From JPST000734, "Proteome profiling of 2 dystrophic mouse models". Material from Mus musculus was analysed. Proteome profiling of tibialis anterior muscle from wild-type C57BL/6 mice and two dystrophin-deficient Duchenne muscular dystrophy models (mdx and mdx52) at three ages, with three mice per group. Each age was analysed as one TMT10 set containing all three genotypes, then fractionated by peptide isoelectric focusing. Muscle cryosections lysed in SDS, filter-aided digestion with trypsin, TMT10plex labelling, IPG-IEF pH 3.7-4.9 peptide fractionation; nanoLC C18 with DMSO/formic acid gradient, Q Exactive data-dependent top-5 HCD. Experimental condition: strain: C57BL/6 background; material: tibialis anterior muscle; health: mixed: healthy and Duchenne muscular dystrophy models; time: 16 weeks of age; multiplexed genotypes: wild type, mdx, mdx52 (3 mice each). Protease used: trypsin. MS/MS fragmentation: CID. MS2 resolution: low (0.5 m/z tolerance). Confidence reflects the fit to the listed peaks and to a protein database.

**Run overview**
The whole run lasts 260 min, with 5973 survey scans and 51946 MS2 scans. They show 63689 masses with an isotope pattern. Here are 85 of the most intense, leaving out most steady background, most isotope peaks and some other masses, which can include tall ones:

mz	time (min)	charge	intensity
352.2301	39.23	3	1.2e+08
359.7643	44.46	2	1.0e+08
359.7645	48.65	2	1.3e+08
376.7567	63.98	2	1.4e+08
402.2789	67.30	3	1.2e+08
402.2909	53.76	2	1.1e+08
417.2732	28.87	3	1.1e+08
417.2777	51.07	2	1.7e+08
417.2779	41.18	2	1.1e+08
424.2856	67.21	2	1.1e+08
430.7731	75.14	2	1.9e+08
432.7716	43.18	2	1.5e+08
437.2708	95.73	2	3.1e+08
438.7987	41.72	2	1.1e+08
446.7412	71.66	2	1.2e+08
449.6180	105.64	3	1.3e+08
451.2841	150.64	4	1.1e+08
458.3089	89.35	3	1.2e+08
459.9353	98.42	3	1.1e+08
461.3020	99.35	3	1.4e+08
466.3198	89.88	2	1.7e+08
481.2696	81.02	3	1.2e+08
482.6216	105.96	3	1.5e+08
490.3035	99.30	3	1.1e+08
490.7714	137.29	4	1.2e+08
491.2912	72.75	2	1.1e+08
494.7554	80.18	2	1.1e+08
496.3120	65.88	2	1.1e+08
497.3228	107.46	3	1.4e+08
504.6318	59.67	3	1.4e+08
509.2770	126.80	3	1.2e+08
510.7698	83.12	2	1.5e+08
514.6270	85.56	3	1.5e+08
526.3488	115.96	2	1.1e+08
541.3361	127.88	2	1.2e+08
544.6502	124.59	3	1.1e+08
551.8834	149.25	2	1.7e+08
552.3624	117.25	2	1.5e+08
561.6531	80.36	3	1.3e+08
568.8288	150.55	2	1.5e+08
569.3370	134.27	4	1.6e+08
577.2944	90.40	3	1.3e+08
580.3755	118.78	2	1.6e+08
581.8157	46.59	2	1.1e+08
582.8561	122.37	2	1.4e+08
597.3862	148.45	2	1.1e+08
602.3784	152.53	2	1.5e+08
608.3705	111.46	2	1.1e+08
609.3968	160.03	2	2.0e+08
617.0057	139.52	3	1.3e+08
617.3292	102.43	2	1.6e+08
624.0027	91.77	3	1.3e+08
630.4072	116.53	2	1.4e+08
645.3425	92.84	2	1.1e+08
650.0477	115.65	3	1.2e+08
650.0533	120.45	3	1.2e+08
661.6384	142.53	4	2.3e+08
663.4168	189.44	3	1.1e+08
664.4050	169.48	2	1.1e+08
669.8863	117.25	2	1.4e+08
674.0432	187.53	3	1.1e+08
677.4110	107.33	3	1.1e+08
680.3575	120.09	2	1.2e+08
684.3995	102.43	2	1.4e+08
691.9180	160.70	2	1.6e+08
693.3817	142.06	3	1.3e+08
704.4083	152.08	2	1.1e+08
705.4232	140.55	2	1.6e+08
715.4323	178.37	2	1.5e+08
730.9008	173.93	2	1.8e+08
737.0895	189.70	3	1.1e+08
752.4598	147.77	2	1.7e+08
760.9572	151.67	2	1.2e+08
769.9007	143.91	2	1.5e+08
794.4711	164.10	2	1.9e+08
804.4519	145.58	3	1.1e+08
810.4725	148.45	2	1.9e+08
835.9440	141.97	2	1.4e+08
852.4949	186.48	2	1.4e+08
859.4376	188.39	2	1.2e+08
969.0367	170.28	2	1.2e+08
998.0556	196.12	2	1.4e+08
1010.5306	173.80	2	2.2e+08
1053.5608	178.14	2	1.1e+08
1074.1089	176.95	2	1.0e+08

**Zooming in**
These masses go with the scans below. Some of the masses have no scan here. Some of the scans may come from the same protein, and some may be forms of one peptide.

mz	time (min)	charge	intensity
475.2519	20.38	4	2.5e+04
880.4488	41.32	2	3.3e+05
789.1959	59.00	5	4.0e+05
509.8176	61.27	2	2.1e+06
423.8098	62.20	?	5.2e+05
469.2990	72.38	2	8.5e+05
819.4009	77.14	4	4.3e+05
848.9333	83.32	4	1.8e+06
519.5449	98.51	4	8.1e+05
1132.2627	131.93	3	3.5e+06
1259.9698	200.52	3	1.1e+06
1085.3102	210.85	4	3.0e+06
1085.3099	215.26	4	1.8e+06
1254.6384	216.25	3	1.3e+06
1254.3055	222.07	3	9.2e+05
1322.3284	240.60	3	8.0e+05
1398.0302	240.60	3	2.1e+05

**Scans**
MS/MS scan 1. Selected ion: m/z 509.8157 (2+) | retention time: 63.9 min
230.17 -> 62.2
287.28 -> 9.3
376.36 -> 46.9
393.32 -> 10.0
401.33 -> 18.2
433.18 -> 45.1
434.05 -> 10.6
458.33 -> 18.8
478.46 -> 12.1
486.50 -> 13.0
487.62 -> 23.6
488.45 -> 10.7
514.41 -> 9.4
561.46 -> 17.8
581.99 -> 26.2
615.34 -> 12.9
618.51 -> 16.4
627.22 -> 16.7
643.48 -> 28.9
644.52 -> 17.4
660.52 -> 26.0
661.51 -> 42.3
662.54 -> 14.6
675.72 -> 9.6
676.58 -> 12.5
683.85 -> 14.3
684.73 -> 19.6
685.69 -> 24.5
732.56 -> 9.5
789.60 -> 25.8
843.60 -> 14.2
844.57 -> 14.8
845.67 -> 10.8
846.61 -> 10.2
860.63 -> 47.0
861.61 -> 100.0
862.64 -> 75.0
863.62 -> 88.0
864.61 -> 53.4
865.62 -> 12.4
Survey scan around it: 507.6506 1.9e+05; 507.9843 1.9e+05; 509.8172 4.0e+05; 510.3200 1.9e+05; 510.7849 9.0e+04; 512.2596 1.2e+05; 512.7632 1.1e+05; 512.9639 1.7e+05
Sequence: (tmt)-GFPSLLR, 90%
Assigned peaks:
- 287.28: b1
- 401.33: y3
- 618.51: b4
- 732.56: y6
- 844.57: b6

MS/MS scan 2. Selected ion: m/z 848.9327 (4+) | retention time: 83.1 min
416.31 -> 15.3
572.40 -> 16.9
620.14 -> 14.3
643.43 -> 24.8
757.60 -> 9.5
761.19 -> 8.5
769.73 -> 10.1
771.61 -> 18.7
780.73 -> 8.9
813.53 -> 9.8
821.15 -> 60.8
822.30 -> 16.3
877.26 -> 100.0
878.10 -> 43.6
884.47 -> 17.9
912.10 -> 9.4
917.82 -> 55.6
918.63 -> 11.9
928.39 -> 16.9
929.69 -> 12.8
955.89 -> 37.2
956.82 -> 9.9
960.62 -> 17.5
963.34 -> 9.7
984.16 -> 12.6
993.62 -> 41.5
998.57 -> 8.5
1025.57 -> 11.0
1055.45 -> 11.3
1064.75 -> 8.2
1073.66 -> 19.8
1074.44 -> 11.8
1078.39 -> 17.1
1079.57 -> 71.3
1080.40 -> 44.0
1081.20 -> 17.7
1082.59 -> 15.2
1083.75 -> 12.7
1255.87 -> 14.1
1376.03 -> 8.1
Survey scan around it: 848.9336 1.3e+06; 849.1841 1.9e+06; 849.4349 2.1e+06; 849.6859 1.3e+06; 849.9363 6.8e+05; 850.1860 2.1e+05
Sequence: (tmt)-GEVGAP(ox)GAP(ox)GGK(tmt)GDSGAP(ox)GERGPP(ox)GTAGIP(ox)GAR, 70%
Assigned peaks:
- 416.31: y4 or b2
- 572.40: b4
- 620.14: y13^2+
- 643.43: b5
- 769.73: y16^2+
- 780.73: y23^3+
- 813.53: b7
- 821.15: b14^2+
- 877.26: y19^2+
- 917.82: y28^3+
- 928.39: b17^2+ or y10
- 955.89: b28^3+
- 963.34: y21^2+
- 993.62: y31^3+ or b29^3+
- 1025.57: y11
- 1073.66: b32^3+
- 1078.39: b20^2+
- 1082.59: y12
- 1083.75: y12 M+1
- 1376.03: y28^2+

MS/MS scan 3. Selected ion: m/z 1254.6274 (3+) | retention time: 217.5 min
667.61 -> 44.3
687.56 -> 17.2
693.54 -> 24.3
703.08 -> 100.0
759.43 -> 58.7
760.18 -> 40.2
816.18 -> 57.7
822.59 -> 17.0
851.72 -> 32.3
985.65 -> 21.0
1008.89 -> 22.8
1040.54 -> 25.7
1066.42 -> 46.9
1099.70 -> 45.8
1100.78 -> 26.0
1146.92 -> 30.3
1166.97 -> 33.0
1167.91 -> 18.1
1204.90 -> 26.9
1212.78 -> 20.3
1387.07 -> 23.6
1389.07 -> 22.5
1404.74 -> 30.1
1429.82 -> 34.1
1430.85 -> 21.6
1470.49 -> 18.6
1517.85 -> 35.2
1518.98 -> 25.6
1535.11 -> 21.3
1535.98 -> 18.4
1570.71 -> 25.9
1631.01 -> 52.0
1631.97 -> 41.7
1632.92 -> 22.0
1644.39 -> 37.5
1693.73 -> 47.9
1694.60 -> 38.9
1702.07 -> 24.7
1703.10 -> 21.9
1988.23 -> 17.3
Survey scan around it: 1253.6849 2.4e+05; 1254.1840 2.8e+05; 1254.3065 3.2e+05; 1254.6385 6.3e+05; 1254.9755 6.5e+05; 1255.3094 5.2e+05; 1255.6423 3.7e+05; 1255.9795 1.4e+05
Sequence: (tmt)-MK(tmt)EEEVEALLAGQEDSN(deam)GC(cam)INYEAFVK(tmt), 90%; (tmt)-MK(tmt)EEEVEALLAGQ(deam)EDSNGC(cam)INYEAFVK(tmt), 5%
The doubt is over which residue is modified.
Assigned peaks for the first candidate:
- 667.61: b7^2+
- 693.54: y4
- 703.08: b8^2+
- 759.43: b9^2+
- 816.18: b10^2+
- 822.59: y5
- 851.72: b11^2+
- 985.65: y6
- 1008.89: b14^2+
- 1066.42: b15^2+ or y17^2+
- 1099.70: y7
- 1100.78: y7 M+1
- 1166.97: b17^2+
- 1204.90: b6
- 1212.78: y8
- 1389.07: b21^2+
- 1404.74: b8
- 1429.82: y10
- 1430.85: y10 M+1
- 1517.85: b9
- 1518.98: b9 M+1
- 1535.11: b23^2+
- 1570.71: b24^2+
- 1631.01: b10
- 1644.39: b25^2+
- 1693.73: b26^2+
- 1702.07: b11
- 1703.10: b11 M+1

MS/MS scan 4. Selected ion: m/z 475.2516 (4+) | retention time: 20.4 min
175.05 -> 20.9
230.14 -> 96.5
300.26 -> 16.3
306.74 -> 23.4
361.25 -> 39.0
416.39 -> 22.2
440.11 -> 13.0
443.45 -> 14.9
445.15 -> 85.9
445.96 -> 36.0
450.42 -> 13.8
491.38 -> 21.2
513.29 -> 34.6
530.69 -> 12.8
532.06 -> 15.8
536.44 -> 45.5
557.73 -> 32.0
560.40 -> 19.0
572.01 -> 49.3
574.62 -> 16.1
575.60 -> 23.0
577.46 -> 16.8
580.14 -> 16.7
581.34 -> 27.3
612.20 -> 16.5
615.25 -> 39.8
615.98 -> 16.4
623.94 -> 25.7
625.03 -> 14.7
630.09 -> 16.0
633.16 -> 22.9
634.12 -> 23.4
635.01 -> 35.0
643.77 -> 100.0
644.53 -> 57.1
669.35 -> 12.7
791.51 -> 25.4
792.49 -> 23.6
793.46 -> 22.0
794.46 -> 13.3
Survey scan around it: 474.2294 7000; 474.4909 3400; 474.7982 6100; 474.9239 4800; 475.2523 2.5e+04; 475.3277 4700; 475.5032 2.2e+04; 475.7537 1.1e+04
Sequence: (tmt)-GESGK(tmt)PGASGHNGER, 99%
Assigned peaks:
- 175.05: y1
- 306.74: y5^2+
- 361.25: y3
- 416.39: b2
- 491.38: y10^2+
- 536.44: b7^2+
- 560.40: b4
- 572.01: b8^2+
- 575.60: b14^3+
- 612.20: y5
- 615.25: b9^2+
- 635.01: b10-H2O^2+
- 643.77: b10^2+
- 669.35: y6

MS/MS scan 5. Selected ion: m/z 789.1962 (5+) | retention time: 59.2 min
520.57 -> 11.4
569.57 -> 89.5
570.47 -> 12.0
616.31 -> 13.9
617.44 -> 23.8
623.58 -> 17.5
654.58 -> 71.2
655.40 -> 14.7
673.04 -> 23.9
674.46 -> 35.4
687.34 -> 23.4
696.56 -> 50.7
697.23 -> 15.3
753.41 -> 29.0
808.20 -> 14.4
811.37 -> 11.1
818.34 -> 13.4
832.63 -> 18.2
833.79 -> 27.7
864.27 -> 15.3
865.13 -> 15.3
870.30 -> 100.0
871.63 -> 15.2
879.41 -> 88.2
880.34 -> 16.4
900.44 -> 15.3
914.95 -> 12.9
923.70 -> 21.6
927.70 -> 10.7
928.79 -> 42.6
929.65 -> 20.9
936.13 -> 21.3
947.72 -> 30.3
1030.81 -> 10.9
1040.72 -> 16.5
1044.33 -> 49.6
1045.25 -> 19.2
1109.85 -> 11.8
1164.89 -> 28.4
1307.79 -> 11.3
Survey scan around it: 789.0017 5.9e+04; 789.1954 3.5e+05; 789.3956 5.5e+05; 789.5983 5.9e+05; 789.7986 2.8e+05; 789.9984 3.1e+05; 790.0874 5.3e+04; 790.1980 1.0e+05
Sequence: (tmt)-DGSP(ox)GGK(tmt)GDRGENGSP(ox)GAP(ox)GAP(ox)GHP(ox)GPP(ox)GPVGPSGK(tmt), 30%
Assigned peaks:
- 520.57: y3
- 569.57: y10^2+
- 617.44: y4
- 623.58: b9^2+
- 654.58: y12^2+
- 674.46: y5
- 696.56: b18^3+
- 753.41: b20^3+
- 808.20: y15^2+
- 833.79: b23^3+
- 870.30: y7
- 879.41: b24^3+
- 923.70: b15^2+
- 927.70: y8
- 928.79: y18^2+
- 936.13: b26^3+
- 1040.72: y9
- 1044.33: b18^2+
- 1164.89: b21^2+
- 1307.79: y12

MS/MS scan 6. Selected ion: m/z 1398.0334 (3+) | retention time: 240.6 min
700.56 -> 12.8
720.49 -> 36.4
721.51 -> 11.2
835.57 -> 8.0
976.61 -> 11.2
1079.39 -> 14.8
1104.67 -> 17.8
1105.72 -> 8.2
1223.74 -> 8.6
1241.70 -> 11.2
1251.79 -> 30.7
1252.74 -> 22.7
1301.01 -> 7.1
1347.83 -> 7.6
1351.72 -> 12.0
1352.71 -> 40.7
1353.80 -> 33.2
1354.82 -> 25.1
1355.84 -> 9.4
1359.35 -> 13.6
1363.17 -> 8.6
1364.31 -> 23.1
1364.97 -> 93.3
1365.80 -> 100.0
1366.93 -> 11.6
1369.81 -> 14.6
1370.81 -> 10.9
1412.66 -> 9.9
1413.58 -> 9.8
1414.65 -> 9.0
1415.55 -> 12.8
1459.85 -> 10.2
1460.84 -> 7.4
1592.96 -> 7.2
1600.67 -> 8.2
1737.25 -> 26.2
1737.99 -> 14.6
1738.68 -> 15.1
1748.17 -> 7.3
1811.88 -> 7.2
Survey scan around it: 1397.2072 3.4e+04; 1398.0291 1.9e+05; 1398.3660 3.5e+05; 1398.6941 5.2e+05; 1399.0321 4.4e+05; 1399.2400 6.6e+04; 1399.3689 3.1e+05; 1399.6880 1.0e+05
Sequence: (tmt)-K(succ)IEFEQFLPMMQAISNNK(tmt)DQGGYEDFVEGLR, 40%
Assigned peaks:
- 700.56: b3
- 720.49: y6
- 721.51: y6 M+1
- 835.57: y7
- 976.61: b5
- 1079.39: y17^2+
- 1104.67: b6
- 1105.72: b6 M+1
- 1223.74: a7 or y11-H2O
- 1241.70: y11
- 1251.79: b7
- 1252.74: b7 M+1
- 1301.01: y21^2+
- 1347.83: b8-NH3
- 1351.72: y12-H2O
- 1352.71: y12-NH3
- 1353.80: y12-NH3 M+1
- 1364.97: b8
- 1365.80: y22^2+
- 1369.81: y12
- 1370.81: y12 M+1
- 1412.66: b19^2+
- 1592.96: b10
- 1737.25: b25^2+
- 1737.99: y28-H2O^2+

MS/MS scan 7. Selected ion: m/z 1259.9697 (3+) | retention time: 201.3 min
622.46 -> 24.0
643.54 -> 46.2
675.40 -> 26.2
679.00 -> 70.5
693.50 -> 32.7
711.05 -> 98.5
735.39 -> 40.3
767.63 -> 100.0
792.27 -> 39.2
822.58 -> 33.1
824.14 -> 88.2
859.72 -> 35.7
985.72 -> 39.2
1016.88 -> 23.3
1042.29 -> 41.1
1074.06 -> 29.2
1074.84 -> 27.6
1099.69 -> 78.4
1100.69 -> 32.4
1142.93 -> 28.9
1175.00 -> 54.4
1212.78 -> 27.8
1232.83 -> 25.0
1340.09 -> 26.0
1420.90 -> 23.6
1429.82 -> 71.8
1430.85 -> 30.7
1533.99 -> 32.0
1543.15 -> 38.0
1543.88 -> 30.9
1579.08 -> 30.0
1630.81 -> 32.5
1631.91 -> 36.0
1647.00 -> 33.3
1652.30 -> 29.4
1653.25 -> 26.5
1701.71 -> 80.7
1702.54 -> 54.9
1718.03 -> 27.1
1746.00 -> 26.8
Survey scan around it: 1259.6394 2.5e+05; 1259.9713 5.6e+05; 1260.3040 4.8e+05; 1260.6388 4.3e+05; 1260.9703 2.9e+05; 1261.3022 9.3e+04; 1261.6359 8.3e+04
Compared with scan 3, the neutral mass is about 16.03 Da heavier. Recurring here: that scan's y4, y5, y6, y7, y8 and y10. Shifted by that mass, divided by the ion's charge: that scan's b7^2+ to 675.40, b8 to 1420.90, b8^2+ to 711.05, b9 to 1533.99, b9^2+ to 767.63.
Sequence: (tmt)-M(ox)K(tmt)EEEVEALLAGQEDSN(deam)GC(cam)INYEAFVK(tmt), 65%; (tmt)-M(ox)K(tmt)EEEVEALLAGQ(deam)EDSNGC(cam)INYEAFVK(tmt), 10%; (tmt)-M(ox)K(tmt)EEEVEALLAGQEDSNGC(cam)INYEAFVK(tmt) at M+1, 5%
Assigned peaks for the first candidate:
- 622.46: y3
- 675.40: b7^2+
- 693.50: y4
- 711.05: b8^2+
- 767.63: b9^2+
- 822.58: y5
- 824.14: b10^2+
- 859.72: b11^2+
- 985.72: y6
- 1016.88: b14^2+
- 1074.06: b15^2+
- 1099.69: y7
- 1100.69: y7 M+1
- 1175.00: b17^2+
- 1212.78: y8
- 1340.09: b20^2+
- 1420.90: b8
- 1429.82: y10
- 1430.85: y10 M+1
- 1533.99: b9
- 1543.15: b23^2+
- 1579.08: b24^2+
- 1631.91: y12
- 1647.00: b10
- 1652.30: b25^2+
- 1701.71: y26^2+ or b26^2+
- 1718.03: b11

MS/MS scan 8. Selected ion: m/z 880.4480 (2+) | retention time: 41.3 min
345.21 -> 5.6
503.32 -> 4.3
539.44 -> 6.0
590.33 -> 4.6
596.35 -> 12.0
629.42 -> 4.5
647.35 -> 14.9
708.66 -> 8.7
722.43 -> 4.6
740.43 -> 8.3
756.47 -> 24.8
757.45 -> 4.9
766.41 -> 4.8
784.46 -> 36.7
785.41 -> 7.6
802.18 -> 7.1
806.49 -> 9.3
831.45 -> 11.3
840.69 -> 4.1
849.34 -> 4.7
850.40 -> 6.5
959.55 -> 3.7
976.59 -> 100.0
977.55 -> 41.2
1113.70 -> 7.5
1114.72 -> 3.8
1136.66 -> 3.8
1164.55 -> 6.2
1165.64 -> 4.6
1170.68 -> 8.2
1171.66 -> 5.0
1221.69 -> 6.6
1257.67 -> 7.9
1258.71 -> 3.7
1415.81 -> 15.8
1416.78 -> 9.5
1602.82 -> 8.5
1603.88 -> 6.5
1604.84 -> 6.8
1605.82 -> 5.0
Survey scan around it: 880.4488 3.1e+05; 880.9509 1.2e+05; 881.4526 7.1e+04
Sequence: (tmt)-DGTSGHP(ox)GPIGPP(ox)GPR, 65%
Assigned peaks:
- 345.21: b1
- 503.32: b3
- 539.44: y5
- 590.33: b4
- 596.35: y6
- 647.35: b5
- 708.66: y15^2+
- 756.47: a6
- 766.41: b6-H2O
- 784.46: b6
- 785.41: b6 M+1
- 806.49: y8
- 959.55: y10-NH3
- 976.59: y10
- 977.55: y10 M+1
- 1113.70: y11
- 1114.72: y11 M+1
- 1136.66: a10
- 1164.55: b10
- 1165.64: b10 M+1
- 1170.68: y12
- 1171.66: y12 M+1
- 1221.69: b11
- 1257.67: y13
- 1258.71: y13 M+1
- 1415.81: y15
- 1416.78: y15 M+1

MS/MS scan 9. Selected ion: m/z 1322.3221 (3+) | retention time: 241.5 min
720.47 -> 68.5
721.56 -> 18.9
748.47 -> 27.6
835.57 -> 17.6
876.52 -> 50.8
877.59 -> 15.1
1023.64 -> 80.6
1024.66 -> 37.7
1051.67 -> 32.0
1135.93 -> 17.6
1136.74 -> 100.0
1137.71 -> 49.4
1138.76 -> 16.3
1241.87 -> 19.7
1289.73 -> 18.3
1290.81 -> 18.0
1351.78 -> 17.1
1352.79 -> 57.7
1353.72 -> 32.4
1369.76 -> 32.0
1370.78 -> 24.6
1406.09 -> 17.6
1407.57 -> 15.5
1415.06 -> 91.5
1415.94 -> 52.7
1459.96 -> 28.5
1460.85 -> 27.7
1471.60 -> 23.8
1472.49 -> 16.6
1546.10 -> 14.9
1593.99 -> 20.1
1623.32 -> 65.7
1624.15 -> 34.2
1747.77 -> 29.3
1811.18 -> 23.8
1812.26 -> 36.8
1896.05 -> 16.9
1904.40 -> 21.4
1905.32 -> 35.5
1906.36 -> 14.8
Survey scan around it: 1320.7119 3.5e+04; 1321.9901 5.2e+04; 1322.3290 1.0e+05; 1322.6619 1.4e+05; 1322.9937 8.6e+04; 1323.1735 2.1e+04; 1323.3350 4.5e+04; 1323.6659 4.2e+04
Sequence: (tmt)-IEFEQFLPMMQAISN(deam)NK(tmt)DQGGYEDFVEGLR, 30%; (tmt)-IEFEQFLPMMQAISNN(deam)K(tmt)DQGGYEDFVEGLR, 30%; (tmt)-IEFEQFLPMMQAISNNK(tmt)DQ(deam)GGYEDFVEGLR, 20%; (tmt)-IEFEQFLPMMQ(deam)AISNNK(tmt)DQGGYEDFVEGLR, 5%
The doubt is over which residue is modified.
Assigned peaks for the first candidate:
- 720.47: y6
- 721.56: y6 M+1
- 748.47: b4
- 835.57: y7
- 876.52: b5
- 877.59: b5 M+1
- 1023.64: b6
- 1024.66: b6 M+1
- 1135.93: y18^2+
- 1136.74: b7
- 1137.71: b7 M+1
- 1289.73: b18-H2O^2+
- 1351.78: y12-H2O
- 1369.76: y12
- 1370.78: y12 M+1
- 1415.06: y23^2+
- 1471.60: y24^2+
- 1623.32: b24^2+
- 1747.77: y28^2+
- 1811.18: b27^2+
- 1812.26: y29^2+
- 1896.05: b29^2+

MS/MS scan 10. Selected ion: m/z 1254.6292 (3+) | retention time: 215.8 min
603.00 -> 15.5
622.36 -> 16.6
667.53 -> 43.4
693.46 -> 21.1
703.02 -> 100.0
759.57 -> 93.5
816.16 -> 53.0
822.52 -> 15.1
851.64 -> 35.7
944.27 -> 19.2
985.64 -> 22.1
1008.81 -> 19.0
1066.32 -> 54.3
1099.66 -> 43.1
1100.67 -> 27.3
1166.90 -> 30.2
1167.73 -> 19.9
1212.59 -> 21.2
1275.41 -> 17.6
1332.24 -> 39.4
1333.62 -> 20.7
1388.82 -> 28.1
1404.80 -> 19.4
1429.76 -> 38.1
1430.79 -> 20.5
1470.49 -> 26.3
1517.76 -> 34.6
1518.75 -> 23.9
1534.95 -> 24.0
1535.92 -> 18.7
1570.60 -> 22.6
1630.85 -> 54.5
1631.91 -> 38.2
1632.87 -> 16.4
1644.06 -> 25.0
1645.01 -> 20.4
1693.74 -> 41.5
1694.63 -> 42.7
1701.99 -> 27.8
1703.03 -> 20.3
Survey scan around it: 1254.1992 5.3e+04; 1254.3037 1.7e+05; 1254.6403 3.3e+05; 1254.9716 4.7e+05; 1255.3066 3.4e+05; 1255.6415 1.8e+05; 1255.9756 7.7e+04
The same precursor as scan 3, but 2 min earlier. Recurring here: scan 3's b25^2+, b26^2+, y4, y5, y6, y7, y8 and y10.
Sequence: (tmt)-MK(tmt)EEEVEALLAGQEDSN(deam)GC(cam)INYEAFVK(tmt), 90%
Assigned peaks:
- 603.00: b6^2+
- 622.36: y3
- 667.53: b7^2+
- 693.46: y4
- 703.02: b8^2+
- 759.57: b9^2+
- 816.16: b10^2+
- 822.52: y5
- 851.64: b11^2+
- 944.27: b13^2+
- 985.64: y6
- 1008.81: b14^2+
- 1066.32: b15^2+
- 1099.66: y7
- 1100.67: y7 M+1
- 1166.90: b17^2+
- 1212.59: y8
- 1275.41: b19^2+
- 1332.24: b20^2+
- 1333.62: b7
- 1404.80: b8
- 1429.76: y10
- 1430.79: y10 M+1
- 1470.49: b22^2+
- 1517.76: b9
- 1518.75: b9 M+1
- 1570.60: b24^2+
- 1630.85: b10
- 1644.06: b25^2+
- 1693.74: b26^2+
- 1701.99: b11
- 1703.03: b11 M+1

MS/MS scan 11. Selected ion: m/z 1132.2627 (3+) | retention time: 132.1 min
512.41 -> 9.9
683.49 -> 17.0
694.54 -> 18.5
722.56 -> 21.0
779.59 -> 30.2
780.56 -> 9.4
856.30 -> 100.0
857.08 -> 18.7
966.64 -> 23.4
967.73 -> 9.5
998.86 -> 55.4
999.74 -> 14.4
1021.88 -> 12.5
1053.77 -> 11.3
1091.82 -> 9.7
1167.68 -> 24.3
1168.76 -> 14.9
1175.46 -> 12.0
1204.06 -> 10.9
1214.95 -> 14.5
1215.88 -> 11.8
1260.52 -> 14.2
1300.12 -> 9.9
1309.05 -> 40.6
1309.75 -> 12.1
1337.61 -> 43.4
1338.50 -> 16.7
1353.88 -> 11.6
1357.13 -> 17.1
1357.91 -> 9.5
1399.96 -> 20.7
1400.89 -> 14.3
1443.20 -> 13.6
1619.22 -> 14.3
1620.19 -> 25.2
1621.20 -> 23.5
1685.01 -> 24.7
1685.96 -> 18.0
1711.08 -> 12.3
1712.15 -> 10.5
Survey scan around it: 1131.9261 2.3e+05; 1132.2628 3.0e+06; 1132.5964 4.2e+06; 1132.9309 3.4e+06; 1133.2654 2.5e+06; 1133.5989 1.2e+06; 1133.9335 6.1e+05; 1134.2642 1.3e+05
Sequence: (tmt)-GPAGPIGPP(ox)GPAGQP(ox)GDK(tmt)GEGGSP(ox)GLP(ox)GIAGPR, 30%
Assigned peaks:
- 512.41: b4
- 683.49: y7
- 694.54: a6
- 722.56: b6
- 779.59: b7
- 780.56: b7 M+1
- 856.30: y16^2+
- 966.64: y10
- 967.73: y10 M+1
- 998.86: y19^2+
- 1021.88: b18^2+
- 1053.77: y11
- 1167.68: y13
- 1168.76: y13 M+1
- 1175.46: y23^2+
- 1204.06: y24^2+
- 1260.52: y25^2+
- 1309.05: y26^2+
- 1337.61: y27^2+
- 1353.88: y15
- 1357.13: b26^2+
- 1399.96: b14
- 1400.89: b14 M+1
- 1685.01: b17
- 1685.96: b17 M+1
- 1711.08: y16
- 1712.15: y16 M+1

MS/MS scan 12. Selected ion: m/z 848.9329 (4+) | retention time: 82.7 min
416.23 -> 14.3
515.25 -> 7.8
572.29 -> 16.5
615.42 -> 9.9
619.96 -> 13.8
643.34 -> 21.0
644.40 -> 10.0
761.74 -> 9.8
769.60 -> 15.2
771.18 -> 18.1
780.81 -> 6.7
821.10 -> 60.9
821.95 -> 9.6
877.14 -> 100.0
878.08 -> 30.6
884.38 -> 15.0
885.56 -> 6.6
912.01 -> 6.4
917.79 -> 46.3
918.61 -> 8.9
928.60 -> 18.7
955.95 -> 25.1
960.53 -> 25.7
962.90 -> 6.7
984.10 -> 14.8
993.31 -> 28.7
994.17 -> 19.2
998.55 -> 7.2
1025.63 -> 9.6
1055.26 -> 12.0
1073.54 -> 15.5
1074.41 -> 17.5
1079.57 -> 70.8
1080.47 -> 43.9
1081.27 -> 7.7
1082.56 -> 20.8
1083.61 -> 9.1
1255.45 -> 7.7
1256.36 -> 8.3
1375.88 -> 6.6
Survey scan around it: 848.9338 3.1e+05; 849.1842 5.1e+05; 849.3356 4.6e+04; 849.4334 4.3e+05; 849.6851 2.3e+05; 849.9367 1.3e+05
Sequence: (tmt)-GEVGAP(ox)GAP(ox)GGK(tmt)GDSGAP(ox)GERGPP(ox)GTAGIP(ox)GAR, 70%
Assigned peaks:
- 416.23: y4 or b2
- 515.25: b3
- 572.29: b4
- 615.42: a5
- 619.96: y13^2+
- 643.34: b5
- 644.40: b5 M+1
- 761.74: y22^3+
- 769.60: y16^2+
- 771.18: b21^3+
- 821.10: b14^2+
- 877.14: y19^2+
- 884.38: b8
- 885.56: b8 M+1
- 917.79: y28^3+
- 928.60: b17^2+ or y10
- 960.53: y30^3+
- 962.90: y21^2+
- 993.31: y31^3+ or b29^3+
- 1025.63: y11
- 1073.54: b32^3+
- 1082.56: y12
- 1255.45: y25^2+
- 1375.88: y28^2+

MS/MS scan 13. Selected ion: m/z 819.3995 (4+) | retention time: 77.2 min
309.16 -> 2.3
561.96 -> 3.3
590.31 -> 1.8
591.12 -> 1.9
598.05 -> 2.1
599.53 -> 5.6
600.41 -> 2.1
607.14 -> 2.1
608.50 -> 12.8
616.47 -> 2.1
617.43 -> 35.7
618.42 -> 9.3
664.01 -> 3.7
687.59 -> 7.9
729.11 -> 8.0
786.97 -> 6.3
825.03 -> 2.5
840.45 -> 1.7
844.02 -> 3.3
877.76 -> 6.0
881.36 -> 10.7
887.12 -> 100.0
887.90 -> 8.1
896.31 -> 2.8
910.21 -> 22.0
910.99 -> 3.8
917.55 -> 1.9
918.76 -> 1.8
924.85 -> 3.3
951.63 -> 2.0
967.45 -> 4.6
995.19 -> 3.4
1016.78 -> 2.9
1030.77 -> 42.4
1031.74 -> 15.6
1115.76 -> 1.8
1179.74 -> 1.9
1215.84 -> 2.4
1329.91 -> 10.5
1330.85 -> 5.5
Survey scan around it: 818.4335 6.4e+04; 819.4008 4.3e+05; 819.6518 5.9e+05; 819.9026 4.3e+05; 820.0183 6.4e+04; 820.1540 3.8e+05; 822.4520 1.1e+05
Sequence: (tmt)-GGP(ox)GERGEHGPP(ox)GPAGFP(ox)GAP(ox)GQNGEP(ox)GAK(tmt), 25%; (tmt)-GGP(ox)GERGEHGPPGP(ox)AGFP(ox)GAP(ox)GQNGEP(ox)GAK(tmt), 10%
The doubt is over which residue is modified.
Assigned peaks for the first candidate:
- 309.16: y4^2+
- 561.96: b9^2+
- 607.14: b17^3+
- 608.50: y10^2+
- 617.43: y4
- 618.42: y4 M+1
- 729.11: y13^2+
- 887.12: b26^3+
- 910.21: b17^2+
- 917.55: y7
- 995.19: b19^2+
- 1030.77: b20^2+
- 1215.84: y10
- 1329.91: b26^2+

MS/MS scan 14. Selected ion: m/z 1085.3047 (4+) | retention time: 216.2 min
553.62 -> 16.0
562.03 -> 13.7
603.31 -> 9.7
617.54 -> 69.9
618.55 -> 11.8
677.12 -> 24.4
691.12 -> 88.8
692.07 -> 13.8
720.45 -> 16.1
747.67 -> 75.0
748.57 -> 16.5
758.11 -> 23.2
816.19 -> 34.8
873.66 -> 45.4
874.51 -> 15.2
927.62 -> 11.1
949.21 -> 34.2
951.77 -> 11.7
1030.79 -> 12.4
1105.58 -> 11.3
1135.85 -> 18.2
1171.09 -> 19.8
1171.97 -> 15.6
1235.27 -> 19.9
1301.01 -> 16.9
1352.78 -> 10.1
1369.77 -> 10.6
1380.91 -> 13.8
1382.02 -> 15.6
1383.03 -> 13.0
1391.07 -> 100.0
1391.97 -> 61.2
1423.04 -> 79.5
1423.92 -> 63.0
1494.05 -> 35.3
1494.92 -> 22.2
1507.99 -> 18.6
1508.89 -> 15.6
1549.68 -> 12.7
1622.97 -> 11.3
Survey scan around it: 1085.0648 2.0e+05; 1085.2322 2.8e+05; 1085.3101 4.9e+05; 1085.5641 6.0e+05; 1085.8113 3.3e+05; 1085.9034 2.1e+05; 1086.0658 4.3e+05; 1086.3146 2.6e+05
Sequence: (tmt)-K(tmt)IEFEQFLPM(ox)MQ(deam)AISNNK(tmt)DQGGYEDFVEGLR, 25%; (tmt)-K(tmt)IEFEQFLPM(ox)MQAISN(deam)NK(tmt)DQGGYEDFVEGLR, 20%; (tmt)-K(tmt)IEFEQFLPM(ox)MQAISNN(deam)K(tmt)DQGGYEDFVEGLR, 15%; (tmt)-K(tmt)IEFEQFLPM(ox)MQAISNNK(tmt)DQGGYEDFVEGLR at M+1, 10%
Assigned peaks for the first candidate:
- 553.62: b5^2+
- 617.54: b6^2+
- 691.12: b7^2+ or y16^3+
- 720.45: y6
- 747.67: b8^2+
- 949.21: y23^3+
- 1105.58: b5
- 1135.85: y18^2+
- 1171.09: y19^2+
- 1301.01: y21^2+
- 1352.78: a7 or y12-NH3
- 1369.77: y12
- 1380.91: b7
- 1423.04: y23^2+
- 1494.05: b8
- 1494.92: b8 M+1
- 1549.68: b20^2+

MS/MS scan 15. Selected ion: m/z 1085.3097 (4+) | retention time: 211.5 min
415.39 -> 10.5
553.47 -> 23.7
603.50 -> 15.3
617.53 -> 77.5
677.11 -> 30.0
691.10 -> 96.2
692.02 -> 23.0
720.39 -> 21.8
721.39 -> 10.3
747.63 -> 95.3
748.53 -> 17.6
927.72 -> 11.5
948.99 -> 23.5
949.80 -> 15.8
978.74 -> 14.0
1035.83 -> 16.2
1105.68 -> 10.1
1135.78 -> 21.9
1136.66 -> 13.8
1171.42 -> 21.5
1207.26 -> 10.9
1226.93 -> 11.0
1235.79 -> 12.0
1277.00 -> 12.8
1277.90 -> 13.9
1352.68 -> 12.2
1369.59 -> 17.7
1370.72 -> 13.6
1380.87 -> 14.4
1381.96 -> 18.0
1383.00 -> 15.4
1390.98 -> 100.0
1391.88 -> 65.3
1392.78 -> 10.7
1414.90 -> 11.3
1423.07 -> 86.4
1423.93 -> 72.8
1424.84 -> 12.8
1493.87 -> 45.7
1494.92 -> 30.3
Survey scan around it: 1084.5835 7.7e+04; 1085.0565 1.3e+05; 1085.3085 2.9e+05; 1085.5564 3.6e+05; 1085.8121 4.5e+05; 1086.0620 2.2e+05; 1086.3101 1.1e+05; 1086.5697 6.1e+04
Sequence: (tmt)-K(tmt)IEFEQFLPMM(ox)QAISNNK(tmt)DQGGYEDFVEGLR at M+1, 30%; (tmt)-K(tmt)IEFEQFLPMM(ox)QAISN(deam)NK(tmt)DQGGYEDFVEGLR, 30%; (tmt)-K(tmt)IEFEQFLPMM(ox)QAISNN(deam)K(tmt)DQGGYEDFVEGLR, 15%; (tmt)-K(tmt)IEFEQFLPMM(ox)QAISNNK(tmt)DQ(deam)GGYEDFVEGLR, 5%
Assigned peaks for the first candidate:
- 415.39: b3^2+
- 553.47: b5^2+
- 617.53: b6^2+
- 691.10: b7^2+ or y16^3+
- 720.39: y6
- 721.39: y6 M+1
- 747.63: b8^2+
- 948.99: y23^3+
- 978.74: y15^2+
- 1035.83: y16^2+ or y25^3+
- 1105.68: b5
- 1135.78: y18^2+
- 1171.42: y19^2+
- 1352.68: y12-NH3 or a7
- 1369.59: y12
- 1370.72: y12 M+1
- 1380.87: b7
- 1423.07: y23^2+
- 1493.87: b8
- 1494.92: b8 M+1

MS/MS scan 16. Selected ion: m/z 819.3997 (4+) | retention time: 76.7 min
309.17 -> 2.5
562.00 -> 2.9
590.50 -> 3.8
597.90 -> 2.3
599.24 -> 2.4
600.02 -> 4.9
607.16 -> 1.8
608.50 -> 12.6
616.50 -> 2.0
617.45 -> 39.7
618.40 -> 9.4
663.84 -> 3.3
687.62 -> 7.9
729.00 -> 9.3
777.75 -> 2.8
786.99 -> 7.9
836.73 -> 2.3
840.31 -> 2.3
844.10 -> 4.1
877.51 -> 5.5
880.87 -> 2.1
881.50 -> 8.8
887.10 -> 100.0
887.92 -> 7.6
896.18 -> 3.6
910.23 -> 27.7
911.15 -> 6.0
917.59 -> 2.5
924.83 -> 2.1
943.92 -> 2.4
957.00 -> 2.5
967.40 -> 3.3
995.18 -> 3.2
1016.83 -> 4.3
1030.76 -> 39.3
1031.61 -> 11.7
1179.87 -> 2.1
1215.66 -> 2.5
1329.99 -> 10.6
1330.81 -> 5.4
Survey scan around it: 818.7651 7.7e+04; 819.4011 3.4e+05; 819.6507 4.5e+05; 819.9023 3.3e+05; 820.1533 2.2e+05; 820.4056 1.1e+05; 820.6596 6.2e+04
Sequence: (tmt)-GGP(ox)GERGEHGPP(ox)GPAGFP(ox)GAP(ox)GQNGEP(ox)GAK(tmt), 30%
Assigned peaks:
- 309.17: y4^2+
- 562.00: b9^2+
- 590.50: b10^2+
- 608.50: y10^2+
- 617.45: y4
- 618.40: y4 M+1
- 729.00: y13^2+
- 836.73: b16^2+
- 887.10: b26^3+
- 910.23: b17^2+
- 917.59: y7
- 995.18: b19^2+
- 1030.76: b20^2+
- 1215.66: y10
- 1329.99: b26^2+

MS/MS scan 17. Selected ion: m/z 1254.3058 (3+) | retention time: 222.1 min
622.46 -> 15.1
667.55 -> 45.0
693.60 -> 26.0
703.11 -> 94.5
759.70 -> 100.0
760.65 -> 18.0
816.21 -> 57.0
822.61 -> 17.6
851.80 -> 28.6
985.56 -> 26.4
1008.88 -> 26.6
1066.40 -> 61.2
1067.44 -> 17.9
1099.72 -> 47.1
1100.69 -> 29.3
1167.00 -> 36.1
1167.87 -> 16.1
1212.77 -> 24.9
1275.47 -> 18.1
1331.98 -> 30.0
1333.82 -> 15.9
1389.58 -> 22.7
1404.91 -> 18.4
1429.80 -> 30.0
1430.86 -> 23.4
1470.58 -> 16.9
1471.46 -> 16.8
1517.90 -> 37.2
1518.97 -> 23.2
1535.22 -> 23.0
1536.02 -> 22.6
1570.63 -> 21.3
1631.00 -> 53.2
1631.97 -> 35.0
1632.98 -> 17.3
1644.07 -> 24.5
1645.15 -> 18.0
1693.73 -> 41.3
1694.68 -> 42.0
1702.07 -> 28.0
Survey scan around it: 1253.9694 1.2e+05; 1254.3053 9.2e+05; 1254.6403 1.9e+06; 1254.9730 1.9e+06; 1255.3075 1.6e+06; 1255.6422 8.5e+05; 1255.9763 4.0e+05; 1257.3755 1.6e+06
Compared with scan 3, the neutral mass is about 0.96 Da lighter. Recurring here: scan 3's b25^2+, b26^2+, y4, y5, y6, y7, y8 and y10.
Sequence: (tmt)-MK(tmt)EEEVEALLAGQEDSNGC(cam)INYEAFVK(tmt), 99%
Assigned peaks:
- 622.46: y3
- 667.55: b7^2+
- 693.60: y4
- 703.11: b8^2+
- 759.70: b9^2+
- 816.21: b10^2+ or y12^2+
- 822.61: y5
- 851.80: b11^2+
- 985.56: y6
- 1008.88: b14^2+
- 1066.40: b15^2+ or y17^2+
- 1099.72: y7
- 1100.69: y7 M+1
- 1167.00: b17^2+
- 1212.77: y8
- 1275.47: b19^2+
- 1331.98: b20^2+
- 1333.82: b7
- 1404.91: b8
- 1429.80: y10
- 1430.86: y10 M+1
- 1470.58: b22^2+
- 1517.90: b9
- 1518.97: b9 M+1
- 1535.22: b23^2+
- 1570.63: b24^2+
- 1631.00: b10
- 1631.97: b10 M+1
- 1644.07: b25^2+
- 1693.73: b26^2+
- 1702.07: b11

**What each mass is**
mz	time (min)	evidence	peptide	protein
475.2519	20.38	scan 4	(tmt)-GESGK(tmt)PGASGHNGER	Col3a1
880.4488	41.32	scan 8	(tmt)-DGTSGHP(ox)GPIGPP(ox)GPR (uncertain)	Col3a1, if the peptide is right
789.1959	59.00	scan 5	(tmt)-DGSP(ox)GGK(tmt)GDRGENGSP(ox)GAP(ox)GAP(ox)GHP(ox)GPP(ox)GPVGPSGK(tmt) (only a guess)	Col3a1, if the peptide is right
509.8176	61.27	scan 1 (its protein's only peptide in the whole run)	(tmt)-GFPSLLR	Trim29 (rests on one peptide)
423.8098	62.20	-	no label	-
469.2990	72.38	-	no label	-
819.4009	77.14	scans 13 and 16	(tmt)-GGP(ox)GERGEHGPP(ox)GPAGFP(ox)GAP(ox)GQNGEP(ox)GAK(tmt) (only a guess)	Col3a1, if the peptide is right
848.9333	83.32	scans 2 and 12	(tmt)-GEVGAP(ox)GAP(ox)GGK(tmt)GDSGAP(ox)GERGPP(ox)GTAGIP(ox)GAR (uncertain)	Col3a1, if the peptide is right
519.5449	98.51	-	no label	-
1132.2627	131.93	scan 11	(tmt)-GPAGPIGPP(ox)GPAGQP(ox)GDK(tmt)GEGGSP(ox)GLP(ox)GIAGPR (only a guess)	Col3a1, if the peptide is right
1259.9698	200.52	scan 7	(tmt)-M(ox)K(tmt)EEEVEALLAGQEDSN(deam)GC(cam)INYEAFVK(tmt) (modification uncertain)	Myl1
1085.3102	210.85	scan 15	(tmt)-K(tmt)IEFEQFLPMM(ox)QAISNNK(tmt)DQGGYEDFVEGLR at M+1 (only a guess)	Myl1, if the peptide is right
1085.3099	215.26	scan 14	(tmt)-K(tmt)IEFEQFLPM(ox)MQ(deam)AISNNK(tmt)DQGGYEDFVEGLR (only a guess)	Myl1, if the peptide is right
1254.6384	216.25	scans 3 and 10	(tmt)-MK(tmt)EEEVEALLAGQEDSN(deam)GC(cam)INYEAFVK(tmt) (site uncertain)	Myl1
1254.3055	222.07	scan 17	(tmt)-MK(tmt)EEEVEALLAGQEDSNGC(cam)INYEAFVK(tmt)	Myl1
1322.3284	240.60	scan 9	(tmt)-IEFEQFLPMMQAISN(deam)NK(tmt)DQGGYEDFVEGLR (site uncertain)	Myl1
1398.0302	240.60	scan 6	(tmt)-K(succ)IEFEQFLPMMQAISNNK(tmt)DQGGYEDFVEGLR (only a guess)	Myl1, if the peptide is right

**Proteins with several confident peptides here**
- Scans 3, 7, 9, 10 and 17: 2 peptides of Myosin light chain 1/3, skeletal muscle isoform (Myl1, P05977). These scans cover residues 102-131 and 157-183 of its 188 residues. Scans 6, 14 and 15 may belong here too.